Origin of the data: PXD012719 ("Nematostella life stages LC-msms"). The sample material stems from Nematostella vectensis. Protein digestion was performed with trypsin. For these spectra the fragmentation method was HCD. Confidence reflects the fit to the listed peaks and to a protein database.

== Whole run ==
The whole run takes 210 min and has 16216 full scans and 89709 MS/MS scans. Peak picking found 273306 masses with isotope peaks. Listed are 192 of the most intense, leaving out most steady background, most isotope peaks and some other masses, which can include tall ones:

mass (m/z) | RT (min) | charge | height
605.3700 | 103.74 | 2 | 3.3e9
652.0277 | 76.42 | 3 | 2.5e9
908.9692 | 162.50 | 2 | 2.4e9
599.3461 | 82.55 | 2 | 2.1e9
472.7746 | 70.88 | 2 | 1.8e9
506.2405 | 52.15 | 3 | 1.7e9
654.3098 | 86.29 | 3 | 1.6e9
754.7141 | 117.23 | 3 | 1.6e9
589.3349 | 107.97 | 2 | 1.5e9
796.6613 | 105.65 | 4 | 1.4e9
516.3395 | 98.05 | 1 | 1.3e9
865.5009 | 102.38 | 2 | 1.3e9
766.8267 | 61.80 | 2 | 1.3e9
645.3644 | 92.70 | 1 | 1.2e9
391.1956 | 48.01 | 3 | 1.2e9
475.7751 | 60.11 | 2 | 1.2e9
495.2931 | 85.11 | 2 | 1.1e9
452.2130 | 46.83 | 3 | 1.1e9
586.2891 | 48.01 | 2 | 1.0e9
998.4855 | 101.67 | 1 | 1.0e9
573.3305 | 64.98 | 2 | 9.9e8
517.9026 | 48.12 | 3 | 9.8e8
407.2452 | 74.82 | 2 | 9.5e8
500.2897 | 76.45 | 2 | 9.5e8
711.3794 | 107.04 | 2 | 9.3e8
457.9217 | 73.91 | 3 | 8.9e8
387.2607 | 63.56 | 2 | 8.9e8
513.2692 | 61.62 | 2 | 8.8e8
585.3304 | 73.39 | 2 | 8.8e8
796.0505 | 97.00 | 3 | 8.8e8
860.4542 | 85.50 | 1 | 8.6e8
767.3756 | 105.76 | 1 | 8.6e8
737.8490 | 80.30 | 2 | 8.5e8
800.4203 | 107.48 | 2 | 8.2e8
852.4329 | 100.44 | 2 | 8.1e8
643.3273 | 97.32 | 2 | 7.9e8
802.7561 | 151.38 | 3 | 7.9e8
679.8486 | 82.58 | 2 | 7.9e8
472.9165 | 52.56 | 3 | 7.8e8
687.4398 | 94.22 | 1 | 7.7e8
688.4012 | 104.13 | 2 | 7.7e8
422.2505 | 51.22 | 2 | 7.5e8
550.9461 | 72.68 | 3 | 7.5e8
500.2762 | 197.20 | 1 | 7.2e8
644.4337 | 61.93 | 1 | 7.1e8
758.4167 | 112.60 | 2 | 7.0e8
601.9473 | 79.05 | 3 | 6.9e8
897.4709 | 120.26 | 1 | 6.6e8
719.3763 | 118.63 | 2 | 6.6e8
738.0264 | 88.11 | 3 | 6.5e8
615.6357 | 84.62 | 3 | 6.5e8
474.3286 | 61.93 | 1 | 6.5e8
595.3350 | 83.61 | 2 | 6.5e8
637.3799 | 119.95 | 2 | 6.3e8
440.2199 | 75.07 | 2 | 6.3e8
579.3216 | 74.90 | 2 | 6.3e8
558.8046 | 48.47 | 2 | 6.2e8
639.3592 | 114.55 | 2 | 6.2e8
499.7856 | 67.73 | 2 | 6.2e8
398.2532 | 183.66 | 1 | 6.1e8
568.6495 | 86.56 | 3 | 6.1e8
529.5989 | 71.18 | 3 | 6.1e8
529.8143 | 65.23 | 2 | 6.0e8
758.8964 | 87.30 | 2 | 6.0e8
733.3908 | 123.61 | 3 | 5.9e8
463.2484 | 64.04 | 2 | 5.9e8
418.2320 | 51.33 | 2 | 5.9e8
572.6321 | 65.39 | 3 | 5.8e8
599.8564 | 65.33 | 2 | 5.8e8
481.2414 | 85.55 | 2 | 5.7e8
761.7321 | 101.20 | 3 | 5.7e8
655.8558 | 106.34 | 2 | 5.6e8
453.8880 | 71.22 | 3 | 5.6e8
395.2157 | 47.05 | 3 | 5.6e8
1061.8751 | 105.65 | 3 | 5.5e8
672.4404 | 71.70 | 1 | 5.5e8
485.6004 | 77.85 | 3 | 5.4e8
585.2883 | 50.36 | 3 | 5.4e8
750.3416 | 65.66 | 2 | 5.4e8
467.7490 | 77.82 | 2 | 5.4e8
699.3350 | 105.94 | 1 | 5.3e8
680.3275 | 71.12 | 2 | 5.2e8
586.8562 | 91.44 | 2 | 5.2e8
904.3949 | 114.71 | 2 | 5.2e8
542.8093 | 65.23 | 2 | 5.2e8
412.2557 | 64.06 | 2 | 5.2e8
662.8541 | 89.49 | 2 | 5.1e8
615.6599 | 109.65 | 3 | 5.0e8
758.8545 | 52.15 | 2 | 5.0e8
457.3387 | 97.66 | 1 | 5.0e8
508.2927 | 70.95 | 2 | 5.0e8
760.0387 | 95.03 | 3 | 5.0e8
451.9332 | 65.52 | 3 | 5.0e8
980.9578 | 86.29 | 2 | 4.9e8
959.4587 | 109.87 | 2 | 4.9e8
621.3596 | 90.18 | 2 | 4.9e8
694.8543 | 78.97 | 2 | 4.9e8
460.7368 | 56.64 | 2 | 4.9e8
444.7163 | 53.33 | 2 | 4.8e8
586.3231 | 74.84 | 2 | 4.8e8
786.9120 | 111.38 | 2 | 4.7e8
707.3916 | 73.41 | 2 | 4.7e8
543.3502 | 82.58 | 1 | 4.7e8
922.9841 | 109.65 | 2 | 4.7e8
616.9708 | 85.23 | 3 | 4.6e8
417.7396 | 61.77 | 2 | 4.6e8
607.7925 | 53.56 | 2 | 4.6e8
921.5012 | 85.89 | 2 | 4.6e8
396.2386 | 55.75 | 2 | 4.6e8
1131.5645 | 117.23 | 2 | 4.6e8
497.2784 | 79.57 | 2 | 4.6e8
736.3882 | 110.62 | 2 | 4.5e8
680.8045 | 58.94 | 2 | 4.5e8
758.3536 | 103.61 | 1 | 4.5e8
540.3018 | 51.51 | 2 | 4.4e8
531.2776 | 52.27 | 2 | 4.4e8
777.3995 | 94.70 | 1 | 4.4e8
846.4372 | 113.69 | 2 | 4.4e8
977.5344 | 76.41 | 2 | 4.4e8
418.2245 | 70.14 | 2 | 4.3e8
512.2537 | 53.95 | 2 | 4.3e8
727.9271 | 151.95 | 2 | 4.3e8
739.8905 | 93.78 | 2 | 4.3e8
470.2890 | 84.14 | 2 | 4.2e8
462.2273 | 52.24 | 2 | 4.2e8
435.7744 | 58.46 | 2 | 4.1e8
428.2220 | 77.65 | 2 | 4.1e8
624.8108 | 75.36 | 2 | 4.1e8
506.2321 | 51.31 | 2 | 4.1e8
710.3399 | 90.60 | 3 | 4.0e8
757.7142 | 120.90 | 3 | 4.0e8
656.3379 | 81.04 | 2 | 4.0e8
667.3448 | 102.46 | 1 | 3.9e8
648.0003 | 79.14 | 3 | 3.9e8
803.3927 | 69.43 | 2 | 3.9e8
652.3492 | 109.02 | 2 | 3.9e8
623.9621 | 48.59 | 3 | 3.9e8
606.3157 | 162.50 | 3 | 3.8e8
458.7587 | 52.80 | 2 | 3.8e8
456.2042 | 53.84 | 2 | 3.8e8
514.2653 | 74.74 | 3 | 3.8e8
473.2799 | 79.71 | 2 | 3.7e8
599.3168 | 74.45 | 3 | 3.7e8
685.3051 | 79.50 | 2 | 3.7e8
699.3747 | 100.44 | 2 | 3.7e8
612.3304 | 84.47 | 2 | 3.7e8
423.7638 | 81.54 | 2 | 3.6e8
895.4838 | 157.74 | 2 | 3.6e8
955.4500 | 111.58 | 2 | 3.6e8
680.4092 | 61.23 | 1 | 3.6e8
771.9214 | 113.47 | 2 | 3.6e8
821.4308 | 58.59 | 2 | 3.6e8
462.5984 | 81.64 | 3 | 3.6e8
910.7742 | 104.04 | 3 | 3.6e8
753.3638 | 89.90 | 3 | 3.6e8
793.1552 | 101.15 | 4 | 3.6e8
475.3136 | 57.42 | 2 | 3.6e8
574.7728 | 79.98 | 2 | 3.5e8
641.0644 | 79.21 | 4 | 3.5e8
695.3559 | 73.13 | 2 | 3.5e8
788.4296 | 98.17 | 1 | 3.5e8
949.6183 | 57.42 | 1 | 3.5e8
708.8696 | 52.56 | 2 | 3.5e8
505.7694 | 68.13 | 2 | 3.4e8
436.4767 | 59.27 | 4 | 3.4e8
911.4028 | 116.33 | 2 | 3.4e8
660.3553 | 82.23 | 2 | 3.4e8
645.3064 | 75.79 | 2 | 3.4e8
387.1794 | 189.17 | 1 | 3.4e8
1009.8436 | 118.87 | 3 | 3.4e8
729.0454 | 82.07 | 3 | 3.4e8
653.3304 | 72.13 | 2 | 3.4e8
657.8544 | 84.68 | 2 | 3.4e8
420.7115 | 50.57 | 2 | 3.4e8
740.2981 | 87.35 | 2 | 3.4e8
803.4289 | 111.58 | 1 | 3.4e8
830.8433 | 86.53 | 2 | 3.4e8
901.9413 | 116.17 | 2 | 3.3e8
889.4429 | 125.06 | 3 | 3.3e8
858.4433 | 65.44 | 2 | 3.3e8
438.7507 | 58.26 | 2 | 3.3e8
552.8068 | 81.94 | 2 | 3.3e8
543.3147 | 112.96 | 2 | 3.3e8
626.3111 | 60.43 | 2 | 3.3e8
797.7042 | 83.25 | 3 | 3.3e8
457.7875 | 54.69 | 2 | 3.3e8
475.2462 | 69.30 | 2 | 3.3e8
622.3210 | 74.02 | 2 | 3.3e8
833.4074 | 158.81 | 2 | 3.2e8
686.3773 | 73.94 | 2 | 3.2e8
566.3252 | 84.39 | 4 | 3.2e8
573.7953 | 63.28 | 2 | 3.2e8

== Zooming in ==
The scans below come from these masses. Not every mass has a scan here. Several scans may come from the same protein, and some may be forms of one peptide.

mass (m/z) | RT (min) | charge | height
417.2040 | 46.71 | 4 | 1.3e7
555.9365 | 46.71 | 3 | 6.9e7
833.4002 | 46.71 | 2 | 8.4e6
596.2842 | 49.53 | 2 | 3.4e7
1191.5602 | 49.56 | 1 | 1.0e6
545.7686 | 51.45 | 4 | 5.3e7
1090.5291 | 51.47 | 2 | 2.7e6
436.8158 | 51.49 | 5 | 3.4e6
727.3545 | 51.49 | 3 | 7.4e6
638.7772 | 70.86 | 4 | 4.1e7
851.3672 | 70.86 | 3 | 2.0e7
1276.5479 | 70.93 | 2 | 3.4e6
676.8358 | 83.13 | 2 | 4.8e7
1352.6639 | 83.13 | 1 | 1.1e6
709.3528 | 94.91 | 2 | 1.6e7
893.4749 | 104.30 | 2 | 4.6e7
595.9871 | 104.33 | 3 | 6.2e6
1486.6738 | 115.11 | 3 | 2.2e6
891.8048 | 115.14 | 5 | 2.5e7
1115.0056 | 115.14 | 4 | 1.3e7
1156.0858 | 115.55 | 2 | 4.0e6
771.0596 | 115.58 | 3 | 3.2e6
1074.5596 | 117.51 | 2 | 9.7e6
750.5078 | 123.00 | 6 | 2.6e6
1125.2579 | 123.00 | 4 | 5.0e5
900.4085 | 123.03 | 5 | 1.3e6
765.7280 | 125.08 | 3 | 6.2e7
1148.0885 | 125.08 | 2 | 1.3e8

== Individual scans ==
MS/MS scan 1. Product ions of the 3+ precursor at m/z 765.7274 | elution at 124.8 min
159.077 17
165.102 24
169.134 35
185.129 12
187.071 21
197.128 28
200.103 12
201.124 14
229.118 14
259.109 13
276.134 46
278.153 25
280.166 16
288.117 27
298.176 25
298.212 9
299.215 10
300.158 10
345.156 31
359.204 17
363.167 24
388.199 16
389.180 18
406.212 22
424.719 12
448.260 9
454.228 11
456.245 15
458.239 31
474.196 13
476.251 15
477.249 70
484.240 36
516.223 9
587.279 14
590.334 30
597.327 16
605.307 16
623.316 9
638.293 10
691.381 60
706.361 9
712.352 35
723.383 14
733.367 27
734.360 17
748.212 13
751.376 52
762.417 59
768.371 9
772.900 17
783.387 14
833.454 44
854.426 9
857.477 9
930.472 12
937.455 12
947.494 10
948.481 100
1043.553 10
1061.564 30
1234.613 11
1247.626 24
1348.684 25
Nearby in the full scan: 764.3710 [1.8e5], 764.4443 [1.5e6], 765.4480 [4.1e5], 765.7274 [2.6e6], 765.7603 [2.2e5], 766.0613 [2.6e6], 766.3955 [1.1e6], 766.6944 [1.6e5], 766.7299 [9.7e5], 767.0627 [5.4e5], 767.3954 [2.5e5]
Possible peptides: {"FQSFAGLPVTGEIDAATIAQMK": "99%"}
From: Peptidase metallopeptidase domain-containing protein (NEMVEDRAFT_v1g15302, A7SCE7)
Annotated peaks:
ion	m/z
int(TG)	159.08
int(PV-CO)	169.13
int(IA)	185.13
int(GE)	187.07
int(PV)	197.13
int(AQ)	200.10
int(VT)	201.12
int(ID)	229.12
b(2)-NH3	259.11
b(2)	276.13
y(2)	278.15
int(PVT-H2O)	280.17
int(TGE)	288.12
int(PVT)	298.18
int(GEI)	300.16
b(3)-H2O	345.16
b(3)	363.17
y(3)-H2O	388.20
y(3)	406.21
y(4)	477.25
int(PVTGE)	484.24
y(5)	590.33
int(PVTGEI)	597.33
b(6)	638.29
y(6)	691.38
a(7)	723.38
b(7)-H2O	733.37
b(7)	751.38
y(7)	762.42
y(15) 2+	772.90
y(8)	833.45
b(9)-NH3	930.47
b(9)	947.49
y(9)	948.48
y(10)-H2O	1043.55
y(10)	1061.56
b(12)	1234.61
y(12)	1247.63
y(13)	1348.68

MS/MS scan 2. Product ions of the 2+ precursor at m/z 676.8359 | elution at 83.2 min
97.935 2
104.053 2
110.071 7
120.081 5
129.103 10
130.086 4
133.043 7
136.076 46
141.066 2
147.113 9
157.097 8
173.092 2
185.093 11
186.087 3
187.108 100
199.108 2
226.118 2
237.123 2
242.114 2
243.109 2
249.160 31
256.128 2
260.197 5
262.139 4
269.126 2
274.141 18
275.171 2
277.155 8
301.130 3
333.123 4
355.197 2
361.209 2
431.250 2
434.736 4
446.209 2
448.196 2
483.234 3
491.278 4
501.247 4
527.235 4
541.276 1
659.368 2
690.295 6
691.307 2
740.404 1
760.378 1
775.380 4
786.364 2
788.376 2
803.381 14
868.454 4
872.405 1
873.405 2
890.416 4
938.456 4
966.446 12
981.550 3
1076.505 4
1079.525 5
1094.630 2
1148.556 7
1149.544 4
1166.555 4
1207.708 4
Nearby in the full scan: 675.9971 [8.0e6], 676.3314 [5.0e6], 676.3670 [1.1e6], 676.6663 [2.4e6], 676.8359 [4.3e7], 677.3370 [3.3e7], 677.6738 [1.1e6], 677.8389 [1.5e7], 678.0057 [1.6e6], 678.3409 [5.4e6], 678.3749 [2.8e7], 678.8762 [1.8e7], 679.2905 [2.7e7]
Possible peptides: {"YLNQFHYISPA": "98%"}
From: Peptidase metallopeptidase domain-containing protein (NEMVEDRAFT_v1g15302, A7SCE7)
Annotated peaks:
ion	m/z
immonium H	110.07
immonium F	120.08
immonium Y	136.08
int(SP-CO)	157.10
int(SP)	185.09
y(2)	187.11
int(NQ)	243.11
a(2)	249.16
y(3)-H2O	256.13
y(3)	274.14
b(2)	277.16
int(HY)	301.13
int(FHY)	448.20
b(4)-H2O	501.25
int(NQFH)	527.24
b(6)-NH3	786.36
b(6)	803.38
a(7)	938.46
b(7)	966.45
y(9)	1076.51
b(8)	1079.53
b(9)-H2O	1148.56
b(9)-NH3	1149.54
b(9)	1166.56

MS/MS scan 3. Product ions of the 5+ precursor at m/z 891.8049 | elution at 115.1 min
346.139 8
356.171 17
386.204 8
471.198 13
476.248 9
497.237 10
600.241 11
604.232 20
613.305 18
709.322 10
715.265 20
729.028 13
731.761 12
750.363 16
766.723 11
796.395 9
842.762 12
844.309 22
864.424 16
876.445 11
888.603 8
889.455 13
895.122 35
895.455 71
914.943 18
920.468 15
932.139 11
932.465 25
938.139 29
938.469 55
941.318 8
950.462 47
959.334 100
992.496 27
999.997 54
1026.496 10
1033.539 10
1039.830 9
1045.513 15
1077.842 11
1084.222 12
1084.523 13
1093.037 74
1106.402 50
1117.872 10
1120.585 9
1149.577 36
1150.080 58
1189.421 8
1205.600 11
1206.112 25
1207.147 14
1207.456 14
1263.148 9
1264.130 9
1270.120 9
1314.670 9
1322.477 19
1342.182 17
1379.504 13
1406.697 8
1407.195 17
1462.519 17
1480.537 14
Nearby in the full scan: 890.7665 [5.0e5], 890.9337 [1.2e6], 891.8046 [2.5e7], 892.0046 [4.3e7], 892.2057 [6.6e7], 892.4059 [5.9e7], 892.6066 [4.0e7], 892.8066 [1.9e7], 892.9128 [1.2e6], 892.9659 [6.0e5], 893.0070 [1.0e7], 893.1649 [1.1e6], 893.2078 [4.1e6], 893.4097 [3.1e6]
Possible peptides: {"AHFDEDEDFTDGTYEGTNLLWVATHEFGHSLGLHHSDVR": "99%"}
From: Peptidase metallopeptidase domain-containing protein (NEMVEDRAFT_v1g15302, A7SCE7)
Annotated peaks:
ion	m/z
b(3)	356.17
int(GTNL)	386.20
b(4)	471.20
y(4)	476.25
b(5)	600.24
b(10) 2+	604.23
y(5)	613.31
b(6)	715.27
y(19) 3+	729.03
y(6)	750.36
y(20) 3+	766.72
b(7)	844.31
y(15) 2+	864.42
y(24) 3+	895.12
y(24) 3+ isotope	895.46
y(16) 2+	914.94
y(8)	920.47
y(25) 3+	938.14
y(25) 3+ isotope	938.47
b(8)-H2O	941.32
y(17) 2+	950.46
b(8)	959.33
y(26) 3+	992.50
y(18) 2+	1000.00
y(9)	1033.54
y(19)-NH3 2+	1084.52
y(19) 2+	1093.04
b(9)	1106.40
y(10)	1120.59
y(20) 2+	1149.58
y(20) 2+ isotope	1150.08
y(21) 2+	1206.11
b(10)	1207.46
y(22) 2+	1263.15
y(12)	1314.67
b(11)	1322.48
y(24) 2+	1342.18
b(12)	1379.50
y(25) 2+	1406.70
y(25) 2+ isotope	1407.20
b(13)-H2O	1462.52
b(13)	1480.54

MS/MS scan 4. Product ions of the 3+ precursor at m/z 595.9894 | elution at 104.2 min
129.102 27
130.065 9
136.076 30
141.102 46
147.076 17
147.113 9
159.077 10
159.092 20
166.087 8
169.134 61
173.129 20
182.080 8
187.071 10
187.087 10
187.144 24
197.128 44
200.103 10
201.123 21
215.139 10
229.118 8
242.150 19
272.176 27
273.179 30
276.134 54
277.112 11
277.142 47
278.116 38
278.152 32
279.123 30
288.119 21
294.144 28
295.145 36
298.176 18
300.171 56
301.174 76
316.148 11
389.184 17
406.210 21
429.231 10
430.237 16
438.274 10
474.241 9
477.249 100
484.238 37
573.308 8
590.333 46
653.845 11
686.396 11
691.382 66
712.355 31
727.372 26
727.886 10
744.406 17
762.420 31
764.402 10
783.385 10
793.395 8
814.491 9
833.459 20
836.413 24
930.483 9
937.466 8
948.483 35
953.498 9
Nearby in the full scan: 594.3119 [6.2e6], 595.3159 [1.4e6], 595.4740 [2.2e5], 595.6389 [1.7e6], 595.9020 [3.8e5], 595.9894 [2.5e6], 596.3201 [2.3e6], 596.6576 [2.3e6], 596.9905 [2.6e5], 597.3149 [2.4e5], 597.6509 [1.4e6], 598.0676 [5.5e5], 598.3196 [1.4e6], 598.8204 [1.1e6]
Compared with scan 1, this peptide measures about 509.21 Da lighter. The peaks in common include scan 1's y(2), y(3), y(4), y(5), y(6), y(7), y(8) and y(9). Moved by the same mass: that scan's b(9) to 438.27 (b(5) here).
Possible peptides: {"AGLPVTGEIDAATIAQMK": "90%"}
From: Peptidase metallopeptidase domain-containing protein (NEMVEDRAFT_v1g15302, A7SCE7)
Annotated peaks:
ion	m/z
y(1)-H2O	129.10
y(1)	147.11
b(3)	242.15
y(2)	278.15
int(TGE)	288.12
int(PVT)	298.18
y(3)-NH3	389.18
y(3)	406.21
b(5)	438.27
y(4)	477.25
int(PVTGE)	484.24
y(5)-NH3	573.31
y(5)	590.33
y(6)	691.38
y(7)-H2O	744.41
y(7)	762.42
y(8)	833.46
y(9)-H2O	930.48
y(9)	948.48
b(10)	953.50

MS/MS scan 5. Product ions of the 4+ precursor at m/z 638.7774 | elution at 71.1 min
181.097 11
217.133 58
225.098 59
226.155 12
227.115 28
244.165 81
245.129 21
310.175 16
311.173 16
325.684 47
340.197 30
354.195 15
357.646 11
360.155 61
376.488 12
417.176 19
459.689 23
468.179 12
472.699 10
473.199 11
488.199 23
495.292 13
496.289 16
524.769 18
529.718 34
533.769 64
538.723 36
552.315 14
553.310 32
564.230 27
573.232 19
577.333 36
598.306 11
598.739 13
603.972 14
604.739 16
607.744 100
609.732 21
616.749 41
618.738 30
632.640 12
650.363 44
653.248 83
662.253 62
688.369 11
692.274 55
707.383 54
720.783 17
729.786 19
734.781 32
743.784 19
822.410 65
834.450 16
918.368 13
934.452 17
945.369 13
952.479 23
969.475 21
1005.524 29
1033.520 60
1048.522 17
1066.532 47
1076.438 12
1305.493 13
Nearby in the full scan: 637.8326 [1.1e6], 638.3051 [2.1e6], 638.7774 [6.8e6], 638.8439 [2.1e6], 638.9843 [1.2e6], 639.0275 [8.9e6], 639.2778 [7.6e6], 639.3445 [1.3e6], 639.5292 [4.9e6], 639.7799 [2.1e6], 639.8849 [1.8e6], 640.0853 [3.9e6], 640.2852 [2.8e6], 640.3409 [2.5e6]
Possible peptides: {"SHGGTHDPEGTC(cam)SYPFDGPGGVLAH": "99%"}
From: Peptidase metallopeptidase domain-containing protein (NEMVEDRAFT_v1g15302, A7SCE7)
Annotated peaks:
ion	m/z
int(PF-CO)	217.13
b(2)	225.10
y(2)	227.12
int(PF)	245.13
int(PGGV)	311.17
y(7) 2+	325.68
y(3)	340.20
y(8) 2+	354.20
int(PFD)	360.16
int(PFDG)	417.18
b(9) 2+	459.69
b(10) 2+	488.20
int(PGGVLA)	495.29
y(5)	496.29
y(11)-H2O 2+	524.77
b(11)-H2O 2+	529.72
y(11) 2+	533.77
b(11) 2+	538.72
y(6)	553.31
b(12)-H2O 2+	609.73
b(12) 2+	618.74
y(7)	650.36
b(13)-H2O 2+	653.25
b(13) 2+	662.25
b(7)	692.27
y(8)	707.38
b(14)-H2O 2+	734.78
b(14) 2+	743.78
y(9)	822.41
b(9)	918.37
y(10)	969.48
y(11)-H2O	1048.52
y(11)	1066.53
b(11)	1076.44
b(13)-H2O	1305.49

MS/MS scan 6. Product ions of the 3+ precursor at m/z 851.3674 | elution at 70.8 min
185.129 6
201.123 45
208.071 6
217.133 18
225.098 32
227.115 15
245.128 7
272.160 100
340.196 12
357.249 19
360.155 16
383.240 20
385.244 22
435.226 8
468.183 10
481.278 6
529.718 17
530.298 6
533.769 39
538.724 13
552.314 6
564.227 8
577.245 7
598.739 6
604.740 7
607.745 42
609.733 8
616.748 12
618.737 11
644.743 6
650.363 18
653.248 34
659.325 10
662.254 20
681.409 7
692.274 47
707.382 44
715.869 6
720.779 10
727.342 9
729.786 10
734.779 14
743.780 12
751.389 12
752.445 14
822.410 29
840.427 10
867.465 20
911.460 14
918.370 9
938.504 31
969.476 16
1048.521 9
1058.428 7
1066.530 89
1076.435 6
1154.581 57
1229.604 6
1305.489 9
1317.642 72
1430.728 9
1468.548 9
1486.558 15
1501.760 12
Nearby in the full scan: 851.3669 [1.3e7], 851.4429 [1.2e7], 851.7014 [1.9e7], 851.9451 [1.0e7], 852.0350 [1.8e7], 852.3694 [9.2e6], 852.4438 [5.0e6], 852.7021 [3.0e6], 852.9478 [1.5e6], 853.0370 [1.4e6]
The same neutral mass as scan 5, in a different charge state and at about the same time. Shared peaks include that scan's y(2), y(3), y(7), y(8), y(9), y(10), y(11) and y(11) 2+.
Possible peptides: {"SHGGTHDPEGTC(cam)SYPFDGPGGVLAH": "99%"}
From: Peptidase metallopeptidase domain-containing protein (NEMVEDRAFT_v1g15302, A7SCE7)
Annotated peaks:
ion	m/z
int(LA)	185.13
int(PF-CO)	217.13
b(2)	225.10
y(2)	227.12
int(PF)	245.13
y(3)	340.20
int(PFD)	360.16
b(11)-H2O 2+	529.72
y(11) 2+	533.77
b(11) 2+	538.72
b(6)	577.25
b(12)-H2O 2+	609.73
b(12) 2+	618.74
y(7)	650.36
b(13)-H2O 2+	653.25
b(13) 2+	662.25
b(7)	692.27
y(8)	707.38
b(14)-H2O 2+	734.78
b(14) 2+	743.78
y(9)	822.41
b(9)	918.37
y(10)	969.48
y(11)-H2O	1048.52
b(11)-H2O	1058.43
y(11)	1066.53
b(11)	1076.44
y(12)	1229.60
b(13)-H2O	1305.49
b(14)-H2O	1468.55
b(14)	1486.56

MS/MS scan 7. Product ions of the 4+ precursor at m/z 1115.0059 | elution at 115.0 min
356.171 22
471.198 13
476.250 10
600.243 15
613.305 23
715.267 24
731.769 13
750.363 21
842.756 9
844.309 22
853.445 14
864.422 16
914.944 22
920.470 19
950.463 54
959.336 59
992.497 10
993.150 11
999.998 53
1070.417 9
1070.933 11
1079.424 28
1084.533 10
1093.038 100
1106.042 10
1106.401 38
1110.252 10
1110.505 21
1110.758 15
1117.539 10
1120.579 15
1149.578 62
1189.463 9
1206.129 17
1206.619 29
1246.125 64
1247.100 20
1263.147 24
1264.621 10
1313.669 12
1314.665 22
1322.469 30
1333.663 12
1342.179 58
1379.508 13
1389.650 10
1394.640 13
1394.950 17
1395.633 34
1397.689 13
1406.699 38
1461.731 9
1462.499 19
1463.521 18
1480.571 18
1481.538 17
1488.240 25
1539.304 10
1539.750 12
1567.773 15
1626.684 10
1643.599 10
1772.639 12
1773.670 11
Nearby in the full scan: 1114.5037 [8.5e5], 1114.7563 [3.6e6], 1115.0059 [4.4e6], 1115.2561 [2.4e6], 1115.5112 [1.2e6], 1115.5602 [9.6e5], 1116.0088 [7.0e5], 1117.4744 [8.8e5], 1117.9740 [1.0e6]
Possible peptides: {"AHFDEDEDFTDGTYEGTNLLWVATHEFGHSLGLHHSDVR isolated at M+2": "99%"}
From: Peptidase metallopeptidase domain-containing protein (NEMVEDRAFT_v1g15302, A7SCE7)
Annotated peaks:
ion	m/z
b(3)	356.17
b(4)	471.20
y(4)	476.25
b(5)	600.24
y(5)	613.31
b(6)	715.27
b(13)-H2O 2+	731.77
y(6)	750.36
b(7)	844.31
y(15) 2+	864.42
y(16) 2+	914.94
y(8)	920.47
y(17) 2+	950.46
b(8)	959.34
y(26) 3+	992.50
y(18) 2+	1000.00
b(19)-H2O 2+	1070.42
b(19) 2+	1079.42
y(19)-NH3 2+	1084.53
y(19) 2+	1093.04
b(9)	1106.40
prec-NH3 4+	1110.25
prec-NH3 4+ isotope	1110.51
prec-NH3 4+ 2nd isotope	1110.76
y(10)	1120.58
y(20) 2+	1149.58
y(21) 2+	1206.13
y(22) 2+	1263.15
y(23) 2+	1313.67
y(12)	1314.67
b(11)	1322.47
y(24)-NH3 2+	1333.66
y(24) 2+	1342.18
b(12)	1379.51
y(25)-H2O 2+	1397.69
y(25) 2+	1406.70
y(13)	1461.73
y(26) 2+	1488.24
b(14)	1643.60
b(15)	1772.64

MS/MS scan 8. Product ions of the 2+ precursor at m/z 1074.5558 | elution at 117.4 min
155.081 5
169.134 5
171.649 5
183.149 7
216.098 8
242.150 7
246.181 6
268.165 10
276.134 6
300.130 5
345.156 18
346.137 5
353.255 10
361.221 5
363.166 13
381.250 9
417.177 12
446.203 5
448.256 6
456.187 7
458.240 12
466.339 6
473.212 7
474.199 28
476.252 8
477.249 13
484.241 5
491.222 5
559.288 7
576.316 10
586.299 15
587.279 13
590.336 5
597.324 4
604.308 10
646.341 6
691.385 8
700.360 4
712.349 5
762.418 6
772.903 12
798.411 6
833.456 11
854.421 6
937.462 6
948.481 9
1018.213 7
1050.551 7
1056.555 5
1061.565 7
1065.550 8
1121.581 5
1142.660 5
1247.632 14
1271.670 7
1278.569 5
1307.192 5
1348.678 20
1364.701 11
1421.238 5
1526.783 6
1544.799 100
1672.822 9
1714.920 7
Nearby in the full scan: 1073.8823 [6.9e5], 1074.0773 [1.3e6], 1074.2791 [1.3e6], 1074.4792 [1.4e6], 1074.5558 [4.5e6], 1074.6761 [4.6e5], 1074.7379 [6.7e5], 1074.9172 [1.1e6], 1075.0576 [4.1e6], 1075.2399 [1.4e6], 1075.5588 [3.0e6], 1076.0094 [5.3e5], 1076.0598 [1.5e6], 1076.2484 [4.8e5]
Relative to scan 1, the neutral mass is about 147.06 Da lighter. Recurring here: scan 1's y(6), y(7), y(8), y(9), y(10), y(12), y(13) and y(15) 2+. Moved by the same mass: that scan's b(3) to 216.10 (b(2) here), b(6) to 491.22 (b(5) here), b(7) to 604.31 (b(6) here).
Possible peptides: {"QSFAGLPVTGEIDAATIAQMK": "99%"}
From: Peptidase metallopeptidase domain-containing protein (NEMVEDRAFT_v1g15302, A7SCE7)
Annotated peaks:
ion	m/z
b(2)	216.10
int(AGL)	242.15
int(GLP)	268.17
int(FAG)	276.13
b(3)-H2O	345.16
b(3)-NH3	346.14
b(3)	363.17
b(4)-NH3	417.18
b(5)-H2O	473.21
b(5)-NH3	474.20
y(4)	477.25
int(PVTGE)	484.24
b(5)	491.22
a(6)	576.32
b(6)-H2O	586.30
b(6)-NH3	587.28
y(5)	590.34
int(PVTGEI)	597.32
b(6)	604.31
y(6)	691.39
y(7)	762.42
y(15) 2+	772.90
y(8)	833.46
y(9)	948.48
y(10)	1061.57
prec-H2O 2+	1065.55
y(12)	1247.63
y(13)	1348.68
y(15)-H2O	1526.78
y(15)	1544.80
y(17)	1714.92

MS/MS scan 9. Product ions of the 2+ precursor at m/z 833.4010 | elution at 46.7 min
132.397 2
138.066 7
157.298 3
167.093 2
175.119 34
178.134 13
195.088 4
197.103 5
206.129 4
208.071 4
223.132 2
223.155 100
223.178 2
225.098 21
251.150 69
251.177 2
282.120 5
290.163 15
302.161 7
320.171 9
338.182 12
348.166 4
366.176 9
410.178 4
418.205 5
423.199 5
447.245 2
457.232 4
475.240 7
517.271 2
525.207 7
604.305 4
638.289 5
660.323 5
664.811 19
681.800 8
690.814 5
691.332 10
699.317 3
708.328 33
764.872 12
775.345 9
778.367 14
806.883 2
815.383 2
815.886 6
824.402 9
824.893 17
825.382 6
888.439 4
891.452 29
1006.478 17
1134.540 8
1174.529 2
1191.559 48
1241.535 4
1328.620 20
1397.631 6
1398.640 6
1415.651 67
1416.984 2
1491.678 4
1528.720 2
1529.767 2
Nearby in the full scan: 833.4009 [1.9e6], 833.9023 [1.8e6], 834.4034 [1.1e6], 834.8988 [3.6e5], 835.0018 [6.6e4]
Possible peptides: {"HISHGQDLSSSVQDR": "99%"}
From: Peptidase metallopeptidase domain-containing protein (NEMVEDRAFT_v1g15302, A7SCE7)
Annotated peaks:
ion	m/z
int(HG-CO)	167.09
y(1)	175.12
int(HG)	195.09
int(SH-CO)	197.10
a(2)	223.16
int(SH)	225.10
b(2)	251.15
int(SHG)	282.12
b(3)-H2O	320.17
b(3)	338.18
int(SHGQ)	410.18
y(3)	418.21
a(4)	447.25
b(4)-H2O	457.23
b(4)	475.24
y(4)	517.27
y(5)	604.31
b(6)	660.32
y(12) 2+	664.81
y(6)	691.33
y(13)-H2O 2+	699.32
y(13) 2+	708.33
y(14) 2+	764.87
b(7)	775.35
y(7)	778.37
prec-H2O 2+	824.40
prec-NH3 2+	824.89
b(8)	888.44
y(8)	891.45
y(9)	1006.48
y(10)	1134.54
y(11)-NH3	1174.53
y(11)	1191.56
y(12)	1328.62
y(13)-H2O	1397.63
y(13)-H2O isotope	1398.64
y(13)	1415.65
b(14)	1491.68
y(14)	1528.72

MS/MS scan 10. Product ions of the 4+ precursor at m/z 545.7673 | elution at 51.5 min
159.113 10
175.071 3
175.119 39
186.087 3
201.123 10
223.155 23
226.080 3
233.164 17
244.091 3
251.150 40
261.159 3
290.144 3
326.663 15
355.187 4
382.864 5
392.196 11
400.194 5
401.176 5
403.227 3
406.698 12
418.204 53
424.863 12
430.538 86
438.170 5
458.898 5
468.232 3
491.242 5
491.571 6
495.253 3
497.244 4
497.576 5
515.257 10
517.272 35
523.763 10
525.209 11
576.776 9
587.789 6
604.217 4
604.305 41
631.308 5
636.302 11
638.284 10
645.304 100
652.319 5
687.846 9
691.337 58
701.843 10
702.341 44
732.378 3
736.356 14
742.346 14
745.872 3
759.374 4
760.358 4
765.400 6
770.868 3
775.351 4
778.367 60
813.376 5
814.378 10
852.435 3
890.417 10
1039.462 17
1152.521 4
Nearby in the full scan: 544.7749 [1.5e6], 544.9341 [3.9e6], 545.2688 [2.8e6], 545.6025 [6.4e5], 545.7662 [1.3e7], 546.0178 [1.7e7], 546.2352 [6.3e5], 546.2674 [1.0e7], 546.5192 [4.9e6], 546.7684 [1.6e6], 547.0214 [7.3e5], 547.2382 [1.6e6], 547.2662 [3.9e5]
Compared with scan 9, this peptide measures about 514.25 Da heavier. Recurring here: that scan's b(2), y(1), y(3), y(4), y(5), y(6) and y(7). Moved by the same mass: that scan's b(3) to 852.44 (b(7) here).
Possible peptides: {"HLTYHISHGQDLSSSVQDR": "99%"}
From: Peptidase metallopeptidase domain-containing protein (NEMVEDRAFT_v1g15302, A7SCE7)
Annotated peaks:
ion	m/z
int(SS)	175.07
y(1)	175.12
int(GQ)	186.09
int(IS)	201.12
a(2)	223.16
int(QD)	244.09
b(2)	251.15
y(2)	290.14
b(5) 2+	326.66
b(10) 3+	392.20
y(3)-H2O	400.19
y(3)-NH3	401.18
y(3)	418.20
b(11) 3+	430.54
int(HGQD)	438.17
b(12) 3+	468.23
b(8) 2+	495.25
b(13) 3+	497.24
b(13) 3+ isotope	497.58
b(4)	515.26
y(4)	517.27
b(9) 2+	523.76
b(10) 2+	587.79
y(5)	604.31
b(11)-H2O 2+	636.30
b(11) 2+	645.30
b(5)	652.32
y(6)	691.34
b(12) 2+	701.84
b(13)-H2O 2+	736.36
y(7)-H2O	760.36
b(6)	765.40
y(7)	778.37
b(7)	852.44

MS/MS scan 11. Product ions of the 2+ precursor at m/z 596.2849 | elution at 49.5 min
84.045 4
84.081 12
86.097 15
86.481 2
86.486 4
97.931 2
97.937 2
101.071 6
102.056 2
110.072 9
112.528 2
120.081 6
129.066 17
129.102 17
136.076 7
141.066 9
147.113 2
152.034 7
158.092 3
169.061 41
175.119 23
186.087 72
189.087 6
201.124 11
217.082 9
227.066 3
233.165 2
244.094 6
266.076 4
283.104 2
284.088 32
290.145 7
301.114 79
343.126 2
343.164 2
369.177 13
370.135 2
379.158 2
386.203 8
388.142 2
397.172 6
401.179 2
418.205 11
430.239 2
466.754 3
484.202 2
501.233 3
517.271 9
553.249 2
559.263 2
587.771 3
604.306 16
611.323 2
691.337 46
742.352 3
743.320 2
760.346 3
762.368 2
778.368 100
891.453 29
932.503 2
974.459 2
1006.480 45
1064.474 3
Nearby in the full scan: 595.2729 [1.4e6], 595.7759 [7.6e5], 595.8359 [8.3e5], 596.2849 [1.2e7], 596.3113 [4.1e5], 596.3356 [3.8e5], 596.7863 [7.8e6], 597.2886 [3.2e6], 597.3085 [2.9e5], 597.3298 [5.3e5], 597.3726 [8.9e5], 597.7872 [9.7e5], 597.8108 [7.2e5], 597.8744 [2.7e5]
Against scan 9, this peptide measures about 474.23 Da lighter. Recurring here: scan 9's y(1), y(3), y(4), y(5), y(6), y(7), y(8) and y(9). Shifted by that mass: scan 9's b(6) to 186.09 (b(2) here), b(7) to 301.11 (b(3) here).
Possible peptides: {"GQDLSSSVQDR": "99%"}
From: Peptidase metallopeptidase domain-containing protein (NEMVEDRAFT_v1g15302, A7SCE7)
Annotated peaks:
ion	m/z
immonium Q-NH3	84.05
immonium L/I	86.10
immonium Q	101.07
a(2)	158.09
b(2)-NH3	169.06
y(1)	175.12
b(2)	186.09
int(LS)	201.12
int(QD)	244.09
b(3)-H2O	283.10
b(3)-NH3	284.09
y(2)	290.15
b(3)	301.11
int(VQD)	343.16
b(4)-NH3	397.17
y(3)-NH3	401.18
y(3)	418.21
b(5)-NH3	484.20
b(5)	501.23
y(4)	517.27
y(10)-NH3 2+	559.26
prec-NH3 2+	587.77
y(5)	604.31
y(6)	691.34
y(7)	778.37
y(8)	891.45
y(9)	1006.48

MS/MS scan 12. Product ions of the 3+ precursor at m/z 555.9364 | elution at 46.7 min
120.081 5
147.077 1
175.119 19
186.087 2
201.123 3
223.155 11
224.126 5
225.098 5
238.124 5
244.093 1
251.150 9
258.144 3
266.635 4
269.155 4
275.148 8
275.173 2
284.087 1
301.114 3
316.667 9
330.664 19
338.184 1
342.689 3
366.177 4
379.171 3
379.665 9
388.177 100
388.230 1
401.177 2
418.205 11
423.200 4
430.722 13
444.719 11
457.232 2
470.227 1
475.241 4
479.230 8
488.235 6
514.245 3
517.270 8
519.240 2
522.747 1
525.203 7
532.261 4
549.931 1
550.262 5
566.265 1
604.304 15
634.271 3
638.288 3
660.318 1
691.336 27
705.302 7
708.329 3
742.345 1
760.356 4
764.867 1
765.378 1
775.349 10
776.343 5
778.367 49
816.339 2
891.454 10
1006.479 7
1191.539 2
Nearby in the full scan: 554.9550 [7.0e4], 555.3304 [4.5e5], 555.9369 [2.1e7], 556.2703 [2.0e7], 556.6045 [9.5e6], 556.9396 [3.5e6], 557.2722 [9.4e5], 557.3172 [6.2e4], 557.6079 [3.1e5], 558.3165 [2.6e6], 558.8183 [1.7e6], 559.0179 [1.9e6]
The same neutral mass as scan 9, in a different charge state and at about the same time. The peaks in common include that scan's y(4), y(5), y(6), y(7), y(8), y(9), y(13) 2+ and y(14) 2+.
Possible peptides: {"HISHGQDLSSSVQDR": "99%"}
From: Peptidase metallopeptidase domain-containing protein (NEMVEDRAFT_v1g15302, A7SCE7)
Annotated peaks:
ion	m/z
y(1)	175.12
int(GQ)	186.09
int(IS)	201.12
a(2)	223.16
int(SH)	225.10
b(4) 2+	238.12
int(QD)	244.09
b(2)	251.15
b(5) 2+	266.64
int(GQD)	301.11
b(6) 2+	330.66
b(3)	338.18
b(7)-H2O 2+	379.17
b(7)-NH3 2+	379.67
b(7) 2+	388.18
y(3)-NH3	401.18
y(3)	418.21
b(8) 2+	444.72
b(4)-H2O	457.23
b(4)	475.24
b(9)-H2O 2+	479.23
b(9) 2+	488.24
y(4)	517.27
b(10)-H2O 2+	522.75
b(5)	532.26
prec-H2O 3+	549.93
prec-NH3 3+	550.26
b(11)-H2O 2+	566.27
y(5)	604.30
b(6)	660.32
y(6)	691.34
y(13) 2+	708.33
y(7)-H2O	760.36
y(14) 2+	764.87
b(7)	775.35
y(7)	778.37
y(8)	891.45
y(9)	1006.48

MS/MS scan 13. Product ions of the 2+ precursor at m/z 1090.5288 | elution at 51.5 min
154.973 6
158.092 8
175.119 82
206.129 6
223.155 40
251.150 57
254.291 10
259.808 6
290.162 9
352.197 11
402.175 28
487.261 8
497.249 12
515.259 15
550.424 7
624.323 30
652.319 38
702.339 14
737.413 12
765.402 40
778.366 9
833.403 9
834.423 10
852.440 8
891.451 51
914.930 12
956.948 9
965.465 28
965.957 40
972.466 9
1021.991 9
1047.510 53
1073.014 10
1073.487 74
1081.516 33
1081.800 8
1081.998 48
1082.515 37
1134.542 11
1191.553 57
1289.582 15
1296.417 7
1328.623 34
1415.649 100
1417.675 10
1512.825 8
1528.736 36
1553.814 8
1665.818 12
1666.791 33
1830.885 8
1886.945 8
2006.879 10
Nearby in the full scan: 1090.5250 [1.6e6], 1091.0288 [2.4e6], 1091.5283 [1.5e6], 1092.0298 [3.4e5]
The same neutral mass as scan 10, in a different charge state and at about the same time. The peaks in common include that scan's b(2), b(4), b(5), b(6), b(7), y(1) and y(7).
Possible peptides: {"HLTYHISHGQDLSSSVQDR": "99%"}
From: Peptidase metallopeptidase domain-containing protein (NEMVEDRAFT_v1g15302, A7SCE7)
Annotated peaks:
ion	m/z
y(1)-NH3	158.09
y(1)	175.12
a(2)	223.16
b(2)	251.15
b(3)	352.20
int(TYH)	402.18
b(4)-H2O	497.25
b(4)	515.26
a(5)	624.32
b(5)	652.32
a(6)	737.41
b(6)	765.40
y(7)	778.37
y(15) 2+	833.40
b(7)-H2O	834.42
b(7)	852.44
y(8)	891.45
y(16) 2+	914.93
y(17)-NH3 2+	956.95
y(17) 2+	965.47
y(18) 2+	1021.99
prec-H2O 2+	1081.52
prec-NH3 2+	1082.00
y(10)	1134.54
y(11)	1191.55
b(11)	1289.58
y(12)	1328.62
y(13)	1415.65
y(14)	1528.74
y(15)	1665.82

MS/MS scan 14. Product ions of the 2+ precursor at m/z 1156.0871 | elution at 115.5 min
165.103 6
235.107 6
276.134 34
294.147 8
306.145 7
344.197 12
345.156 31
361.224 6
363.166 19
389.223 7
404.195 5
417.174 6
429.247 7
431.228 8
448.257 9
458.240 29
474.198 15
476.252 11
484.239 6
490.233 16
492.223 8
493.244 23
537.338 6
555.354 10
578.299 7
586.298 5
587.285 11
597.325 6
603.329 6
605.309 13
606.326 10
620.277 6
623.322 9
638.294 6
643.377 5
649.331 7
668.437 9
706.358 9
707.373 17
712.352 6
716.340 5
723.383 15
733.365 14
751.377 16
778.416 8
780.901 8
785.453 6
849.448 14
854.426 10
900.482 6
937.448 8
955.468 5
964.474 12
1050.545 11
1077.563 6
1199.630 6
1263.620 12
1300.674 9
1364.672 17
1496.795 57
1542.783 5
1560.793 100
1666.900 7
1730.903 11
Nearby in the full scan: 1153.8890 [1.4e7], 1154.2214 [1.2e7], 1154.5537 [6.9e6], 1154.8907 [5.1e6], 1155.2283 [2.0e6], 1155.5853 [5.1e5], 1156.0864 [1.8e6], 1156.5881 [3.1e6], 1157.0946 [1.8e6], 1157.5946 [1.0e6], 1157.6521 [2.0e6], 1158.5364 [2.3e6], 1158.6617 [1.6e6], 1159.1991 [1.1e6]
Relative to scan 1, this peptide measures about 16.00 Da heavier. The peaks in common include that scan's b(2), b(3), b(6) and b(7). Shifted by that mass: that scan's y(2) to 294.15, y(4) to 493.24, y(5) to 606.33, y(6) to 707.37, y(7) to 778.42.
Possible peptides: {"FQSFAGLPVTGEIDAATIAQM(ox)K": "99%"}
From: Peptidase metallopeptidase domain-containing protein (NEMVEDRAFT_v1g15302, A7SCE7)
Annotated peaks:
ion	m/z
int(SF)	235.11
b(2)	276.13
y(2)	294.15
int(SFA)	306.15
b(3)-H2O	345.16
b(3)	363.17
y(3)-H2O	404.20
y(4)-CH4SO	429.25
int(PVTGE)	484.24
b(4)-H2O	492.22
y(4)	493.24
int(PVTGEI)	597.33
y(5)	606.33
b(6)-H2O	620.28
b(6)	638.29
y(6)-CH4SO	643.38
y(6)	707.37
a(7)	723.38
b(7)-H2O	733.37
b(7)	751.38
y(7)	778.42
y(15) 2+	780.90
y(8)-CH4SO	785.45
y(8)	849.45
y(9)-CH4SO	900.48
y(9)	964.47
y(10)	1077.56
y(12)-CH4SO	1199.63
y(12)	1263.62
y(13)-CH4SO	1300.67
y(13)	1364.67
y(15)-CH4SO	1496.80
y(15)-H2O	1542.78
y(15)	1560.79
y(17)-CH4SO	1666.90
y(17)	1730.90

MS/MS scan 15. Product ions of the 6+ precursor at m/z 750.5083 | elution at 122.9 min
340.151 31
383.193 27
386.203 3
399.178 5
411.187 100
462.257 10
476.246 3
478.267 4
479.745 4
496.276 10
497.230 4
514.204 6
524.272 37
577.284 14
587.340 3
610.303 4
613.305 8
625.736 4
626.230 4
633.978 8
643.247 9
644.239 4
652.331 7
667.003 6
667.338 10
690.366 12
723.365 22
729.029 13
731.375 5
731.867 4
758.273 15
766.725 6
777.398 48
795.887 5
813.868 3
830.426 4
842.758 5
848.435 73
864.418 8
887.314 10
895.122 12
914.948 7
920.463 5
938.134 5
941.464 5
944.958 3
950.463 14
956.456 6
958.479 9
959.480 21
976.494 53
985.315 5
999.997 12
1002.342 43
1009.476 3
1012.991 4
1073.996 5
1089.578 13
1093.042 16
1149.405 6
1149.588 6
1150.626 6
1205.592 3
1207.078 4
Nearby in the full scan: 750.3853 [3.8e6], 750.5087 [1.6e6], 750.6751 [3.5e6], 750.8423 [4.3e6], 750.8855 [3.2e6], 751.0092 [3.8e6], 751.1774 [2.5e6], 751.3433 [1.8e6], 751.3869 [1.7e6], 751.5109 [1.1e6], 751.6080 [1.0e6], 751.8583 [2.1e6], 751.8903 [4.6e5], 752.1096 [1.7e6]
Relative to scan 3, this peptide measures about 43.02 Da heavier. The peaks in common include scan 3's y(17) 2+, y(18) 2+, y(19) 2+, y(19) 3+, y(20) 2+, y(20) 3+, y(24) 3+ and y(25) 3+. Moved by the same mass: that scan's b(3) to 399.18, b(4) to 514.20, b(5) to 643.25, b(6) to 758.27, b(7) to 887.31.
Possible peptides: {"(carb)-AHFDEDEDFTDGTYEGTNLLWVATHEFGHSLGLHHSDVR": "85%", "anything else": "15%"}
From: Peptidase metallopeptidase domain-containing protein (NEMVEDRAFT_v1g15302, A7SCE7)
Annotated peaks:
ion	m/z
int(GTNL)	386.20
b(3)	399.18
y(4)	476.25
b(4)	514.20
y(16) 3+	610.30
y(5)	613.31
b(10) 2+	625.74
y(17) 3+	633.98
b(5)	643.25
y(18) 3+	667.00
y(18) 3+ isotope	667.34
y(19) 3+	729.03
y(13) 2+	731.38
b(6)	758.27
y(20) 3+	766.73
y(14) 2+	795.89
y(15) 2+	864.42
b(7)	887.31
y(24) 3+	895.12
y(16) 2+	914.95
y(8)	920.46
y(25) 3+	938.13
y(17)-H2O 2+	941.46
y(17) 2+	950.46
y(18) 2+	1000.00
b(8)	1002.34
y(19) 2+	1093.04
b(9)	1149.41
y(20) 2+	1149.59

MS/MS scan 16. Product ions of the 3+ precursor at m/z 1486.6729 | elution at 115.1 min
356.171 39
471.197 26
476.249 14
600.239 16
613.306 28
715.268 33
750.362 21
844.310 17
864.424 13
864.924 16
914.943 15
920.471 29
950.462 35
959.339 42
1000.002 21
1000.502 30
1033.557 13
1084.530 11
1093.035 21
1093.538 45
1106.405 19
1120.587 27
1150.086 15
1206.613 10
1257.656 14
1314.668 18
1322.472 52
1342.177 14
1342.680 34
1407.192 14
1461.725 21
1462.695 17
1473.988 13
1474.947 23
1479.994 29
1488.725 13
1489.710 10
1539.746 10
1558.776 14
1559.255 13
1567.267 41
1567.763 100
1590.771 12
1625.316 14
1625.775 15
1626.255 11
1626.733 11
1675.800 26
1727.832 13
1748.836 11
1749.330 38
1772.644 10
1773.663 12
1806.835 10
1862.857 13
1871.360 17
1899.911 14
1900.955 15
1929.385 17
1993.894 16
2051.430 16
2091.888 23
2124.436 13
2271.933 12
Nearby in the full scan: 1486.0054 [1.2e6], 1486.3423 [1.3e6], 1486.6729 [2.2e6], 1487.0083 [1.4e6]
Possible peptides: {"AHFDEDEDFTDGTYEGTN(deam)LLWVATHEFGHSLGLHHSDVR isolated at M+2": "90%"}
From: Peptidase metallopeptidase domain-containing protein (NEMVEDRAFT_v1g15302, A7SCE7)
Annotated peaks:
ion	m/z
b(3)	356.17
b(4)	471.20
y(4)	476.25
b(5)	600.24
y(5)	613.31
b(6)	715.27
y(6)	750.36
b(7)	844.31
y(15) 2+	864.42
y(15) 2+ isotope	864.92
y(16) 2+	914.94
y(8)	920.47
y(17) 2+	950.46
b(8)	959.34
y(18) 2+	1000.00
y(18) 2+ isotope	1000.50
y(9)	1033.56
y(19)-NH3 2+	1084.53
y(19) 2+	1093.04
y(19) 2+ isotope	1093.54
b(9)	1106.41
y(10)	1120.59
y(11)	1257.66
y(12)	1314.67
b(11)	1322.47
y(24) 2+	1342.68
y(25) 2+	1407.19
y(13)	1461.73
prec-H2O 3+	1479.99
y(26) 2+	1488.73
y(28)-H2O 2+	1558.78
y(28)-NH3 2+	1559.26
y(28) 2+	1567.76
y(14)	1590.77
y(30) 2+	1675.80
y(15)	1727.83
y(31) 2+	1749.33
b(15)	1772.64
y(32) 2+	1806.84
y(33)-NH3 2+	1862.86
y(33) 2+	1871.36
y(17)	1899.91
b(37) 2+	2091.89
y(37) 2+	2124.44
b(20)	2271.93

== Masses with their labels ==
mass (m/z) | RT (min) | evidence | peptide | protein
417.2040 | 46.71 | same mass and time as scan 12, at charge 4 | HISHGQDLSSSVQDR | Peptidase metallopeptidase domain-containing protein (A7SCE7)
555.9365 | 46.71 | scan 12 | HISHGQDLSSSVQDR | Peptidase metallopeptidase domain-containing protein (A7SCE7)
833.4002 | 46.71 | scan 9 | HISHGQDLSSSVQDR | Peptidase metallopeptidase domain-containing protein (A7SCE7)
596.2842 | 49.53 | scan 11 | GQDLSSSVQDR | Peptidase metallopeptidase domain-containing protein (A7SCE7)
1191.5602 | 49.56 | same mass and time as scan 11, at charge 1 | GQDLSSSVQDR | Peptidase metallopeptidase domain-containing protein (A7SCE7)
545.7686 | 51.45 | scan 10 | HLTYHISHGQDLSSSVQDR | Peptidase metallopeptidase domain-containing protein (A7SCE7)
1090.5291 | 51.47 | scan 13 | HLTYHISHGQDLSSSVQDR | Peptidase metallopeptidase domain-containing protein (A7SCE7)
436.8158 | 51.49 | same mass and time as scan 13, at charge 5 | HLTYHISHGQDLSSSVQDR | Peptidase metallopeptidase domain-containing protein (A7SCE7)
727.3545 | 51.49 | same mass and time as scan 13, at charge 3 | HLTYHISHGQDLSSSVQDR | Peptidase metallopeptidase domain-containing protein (A7SCE7)
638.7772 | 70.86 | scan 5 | SHGGTHDPEGTC(cam)SYPFDGPGGVLAH | Peptidase metallopeptidase domain-containing protein (A7SCE7)
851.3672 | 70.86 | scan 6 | SHGGTHDPEGTC(cam)SYPFDGPGGVLAH | Peptidase metallopeptidase domain-containing protein (A7SCE7)
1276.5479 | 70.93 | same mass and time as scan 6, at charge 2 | SHGGTHDPEGTC(cam)SYPFDGPGGVLAH | Peptidase metallopeptidase domain-containing protein (A7SCE7)
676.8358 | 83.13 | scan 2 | YLNQFHYISPA | Peptidase metallopeptidase domain-containing protein (A7SCE7)
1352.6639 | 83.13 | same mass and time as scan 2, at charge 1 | YLNQFHYISPA | Peptidase metallopeptidase domain-containing protein (A7SCE7)
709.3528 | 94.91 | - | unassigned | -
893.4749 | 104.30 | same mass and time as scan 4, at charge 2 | AGLPVTGEIDAATIAQMK | Peptidase metallopeptidase domain-containing protein (A7SCE7)
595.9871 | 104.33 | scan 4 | AGLPVTGEIDAATIAQMK | Peptidase metallopeptidase domain-containing protein (A7SCE7)
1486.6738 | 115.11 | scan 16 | AHFDEDEDFTDGTYEGTN(deam)LLWVATHEFGHSLGLHHSDVR isolated at M+2 | Peptidase metallopeptidase domain-containing protein (A7SCE7)
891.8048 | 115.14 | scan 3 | AHFDEDEDFTDGTYEGTNLLWVATHEFGHSLGLHHSDVR | Peptidase metallopeptidase domain-containing protein (A7SCE7)
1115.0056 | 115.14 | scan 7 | AHFDEDEDFTDGTYEGTNLLWVATHEFGHSLGLHHSDVR isolated at M+2 | Peptidase metallopeptidase domain-containing protein (A7SCE7)
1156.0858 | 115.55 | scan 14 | FQSFAGLPVTGEIDAATIAQM(ox)K | Peptidase metallopeptidase domain-containing protein (A7SCE7)
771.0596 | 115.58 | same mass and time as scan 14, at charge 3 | FQSFAGLPVTGEIDAATIAQM(ox)K | Peptidase metallopeptidase domain-containing protein (A7SCE7)
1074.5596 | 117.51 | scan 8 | QSFAGLPVTGEIDAATIAQMK | Peptidase metallopeptidase domain-containing protein (A7SCE7)
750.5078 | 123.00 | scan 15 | (carb)-AHFDEDEDFTDGTYEGTNLLWVATHEFGHSLGLHHSDVR | Peptidase metallopeptidase domain-containing protein (A7SCE7)
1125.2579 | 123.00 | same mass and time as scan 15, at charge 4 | (carb)-AHFDEDEDFTDGTYEGTNLLWVATHEFGHSLGLHHSDVR | Peptidase metallopeptidase domain-containing protein (A7SCE7)
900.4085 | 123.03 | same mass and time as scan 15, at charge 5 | (carb)-AHFDEDEDFTDGTYEGTNLLWVATHEFGHSLGLHHSDVR | Peptidase metallopeptidase domain-containing protein (A7SCE7)
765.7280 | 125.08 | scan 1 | FQSFAGLPVTGEIDAATIAQMK | Peptidase metallopeptidase domain-containing protein (A7SCE7)
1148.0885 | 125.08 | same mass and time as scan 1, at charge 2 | FQSFAGLPVTGEIDAATIAQMK | Peptidase metallopeptidase domain-containing protein (A7SCE7)

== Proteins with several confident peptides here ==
- Scans 1, 2, 3, 4, 5, 6, 7, 8, 9, 10, 11, 12, 13, 14, 15 and 16: 9 peptides of Peptidase metallopeptidase domain-containing protein (NEMVEDRAFT_v1g15302, A7SCE7). These scans cover residues 3-13, 27-48, 72-90, 126-150 and 159-197 of its 205 residues.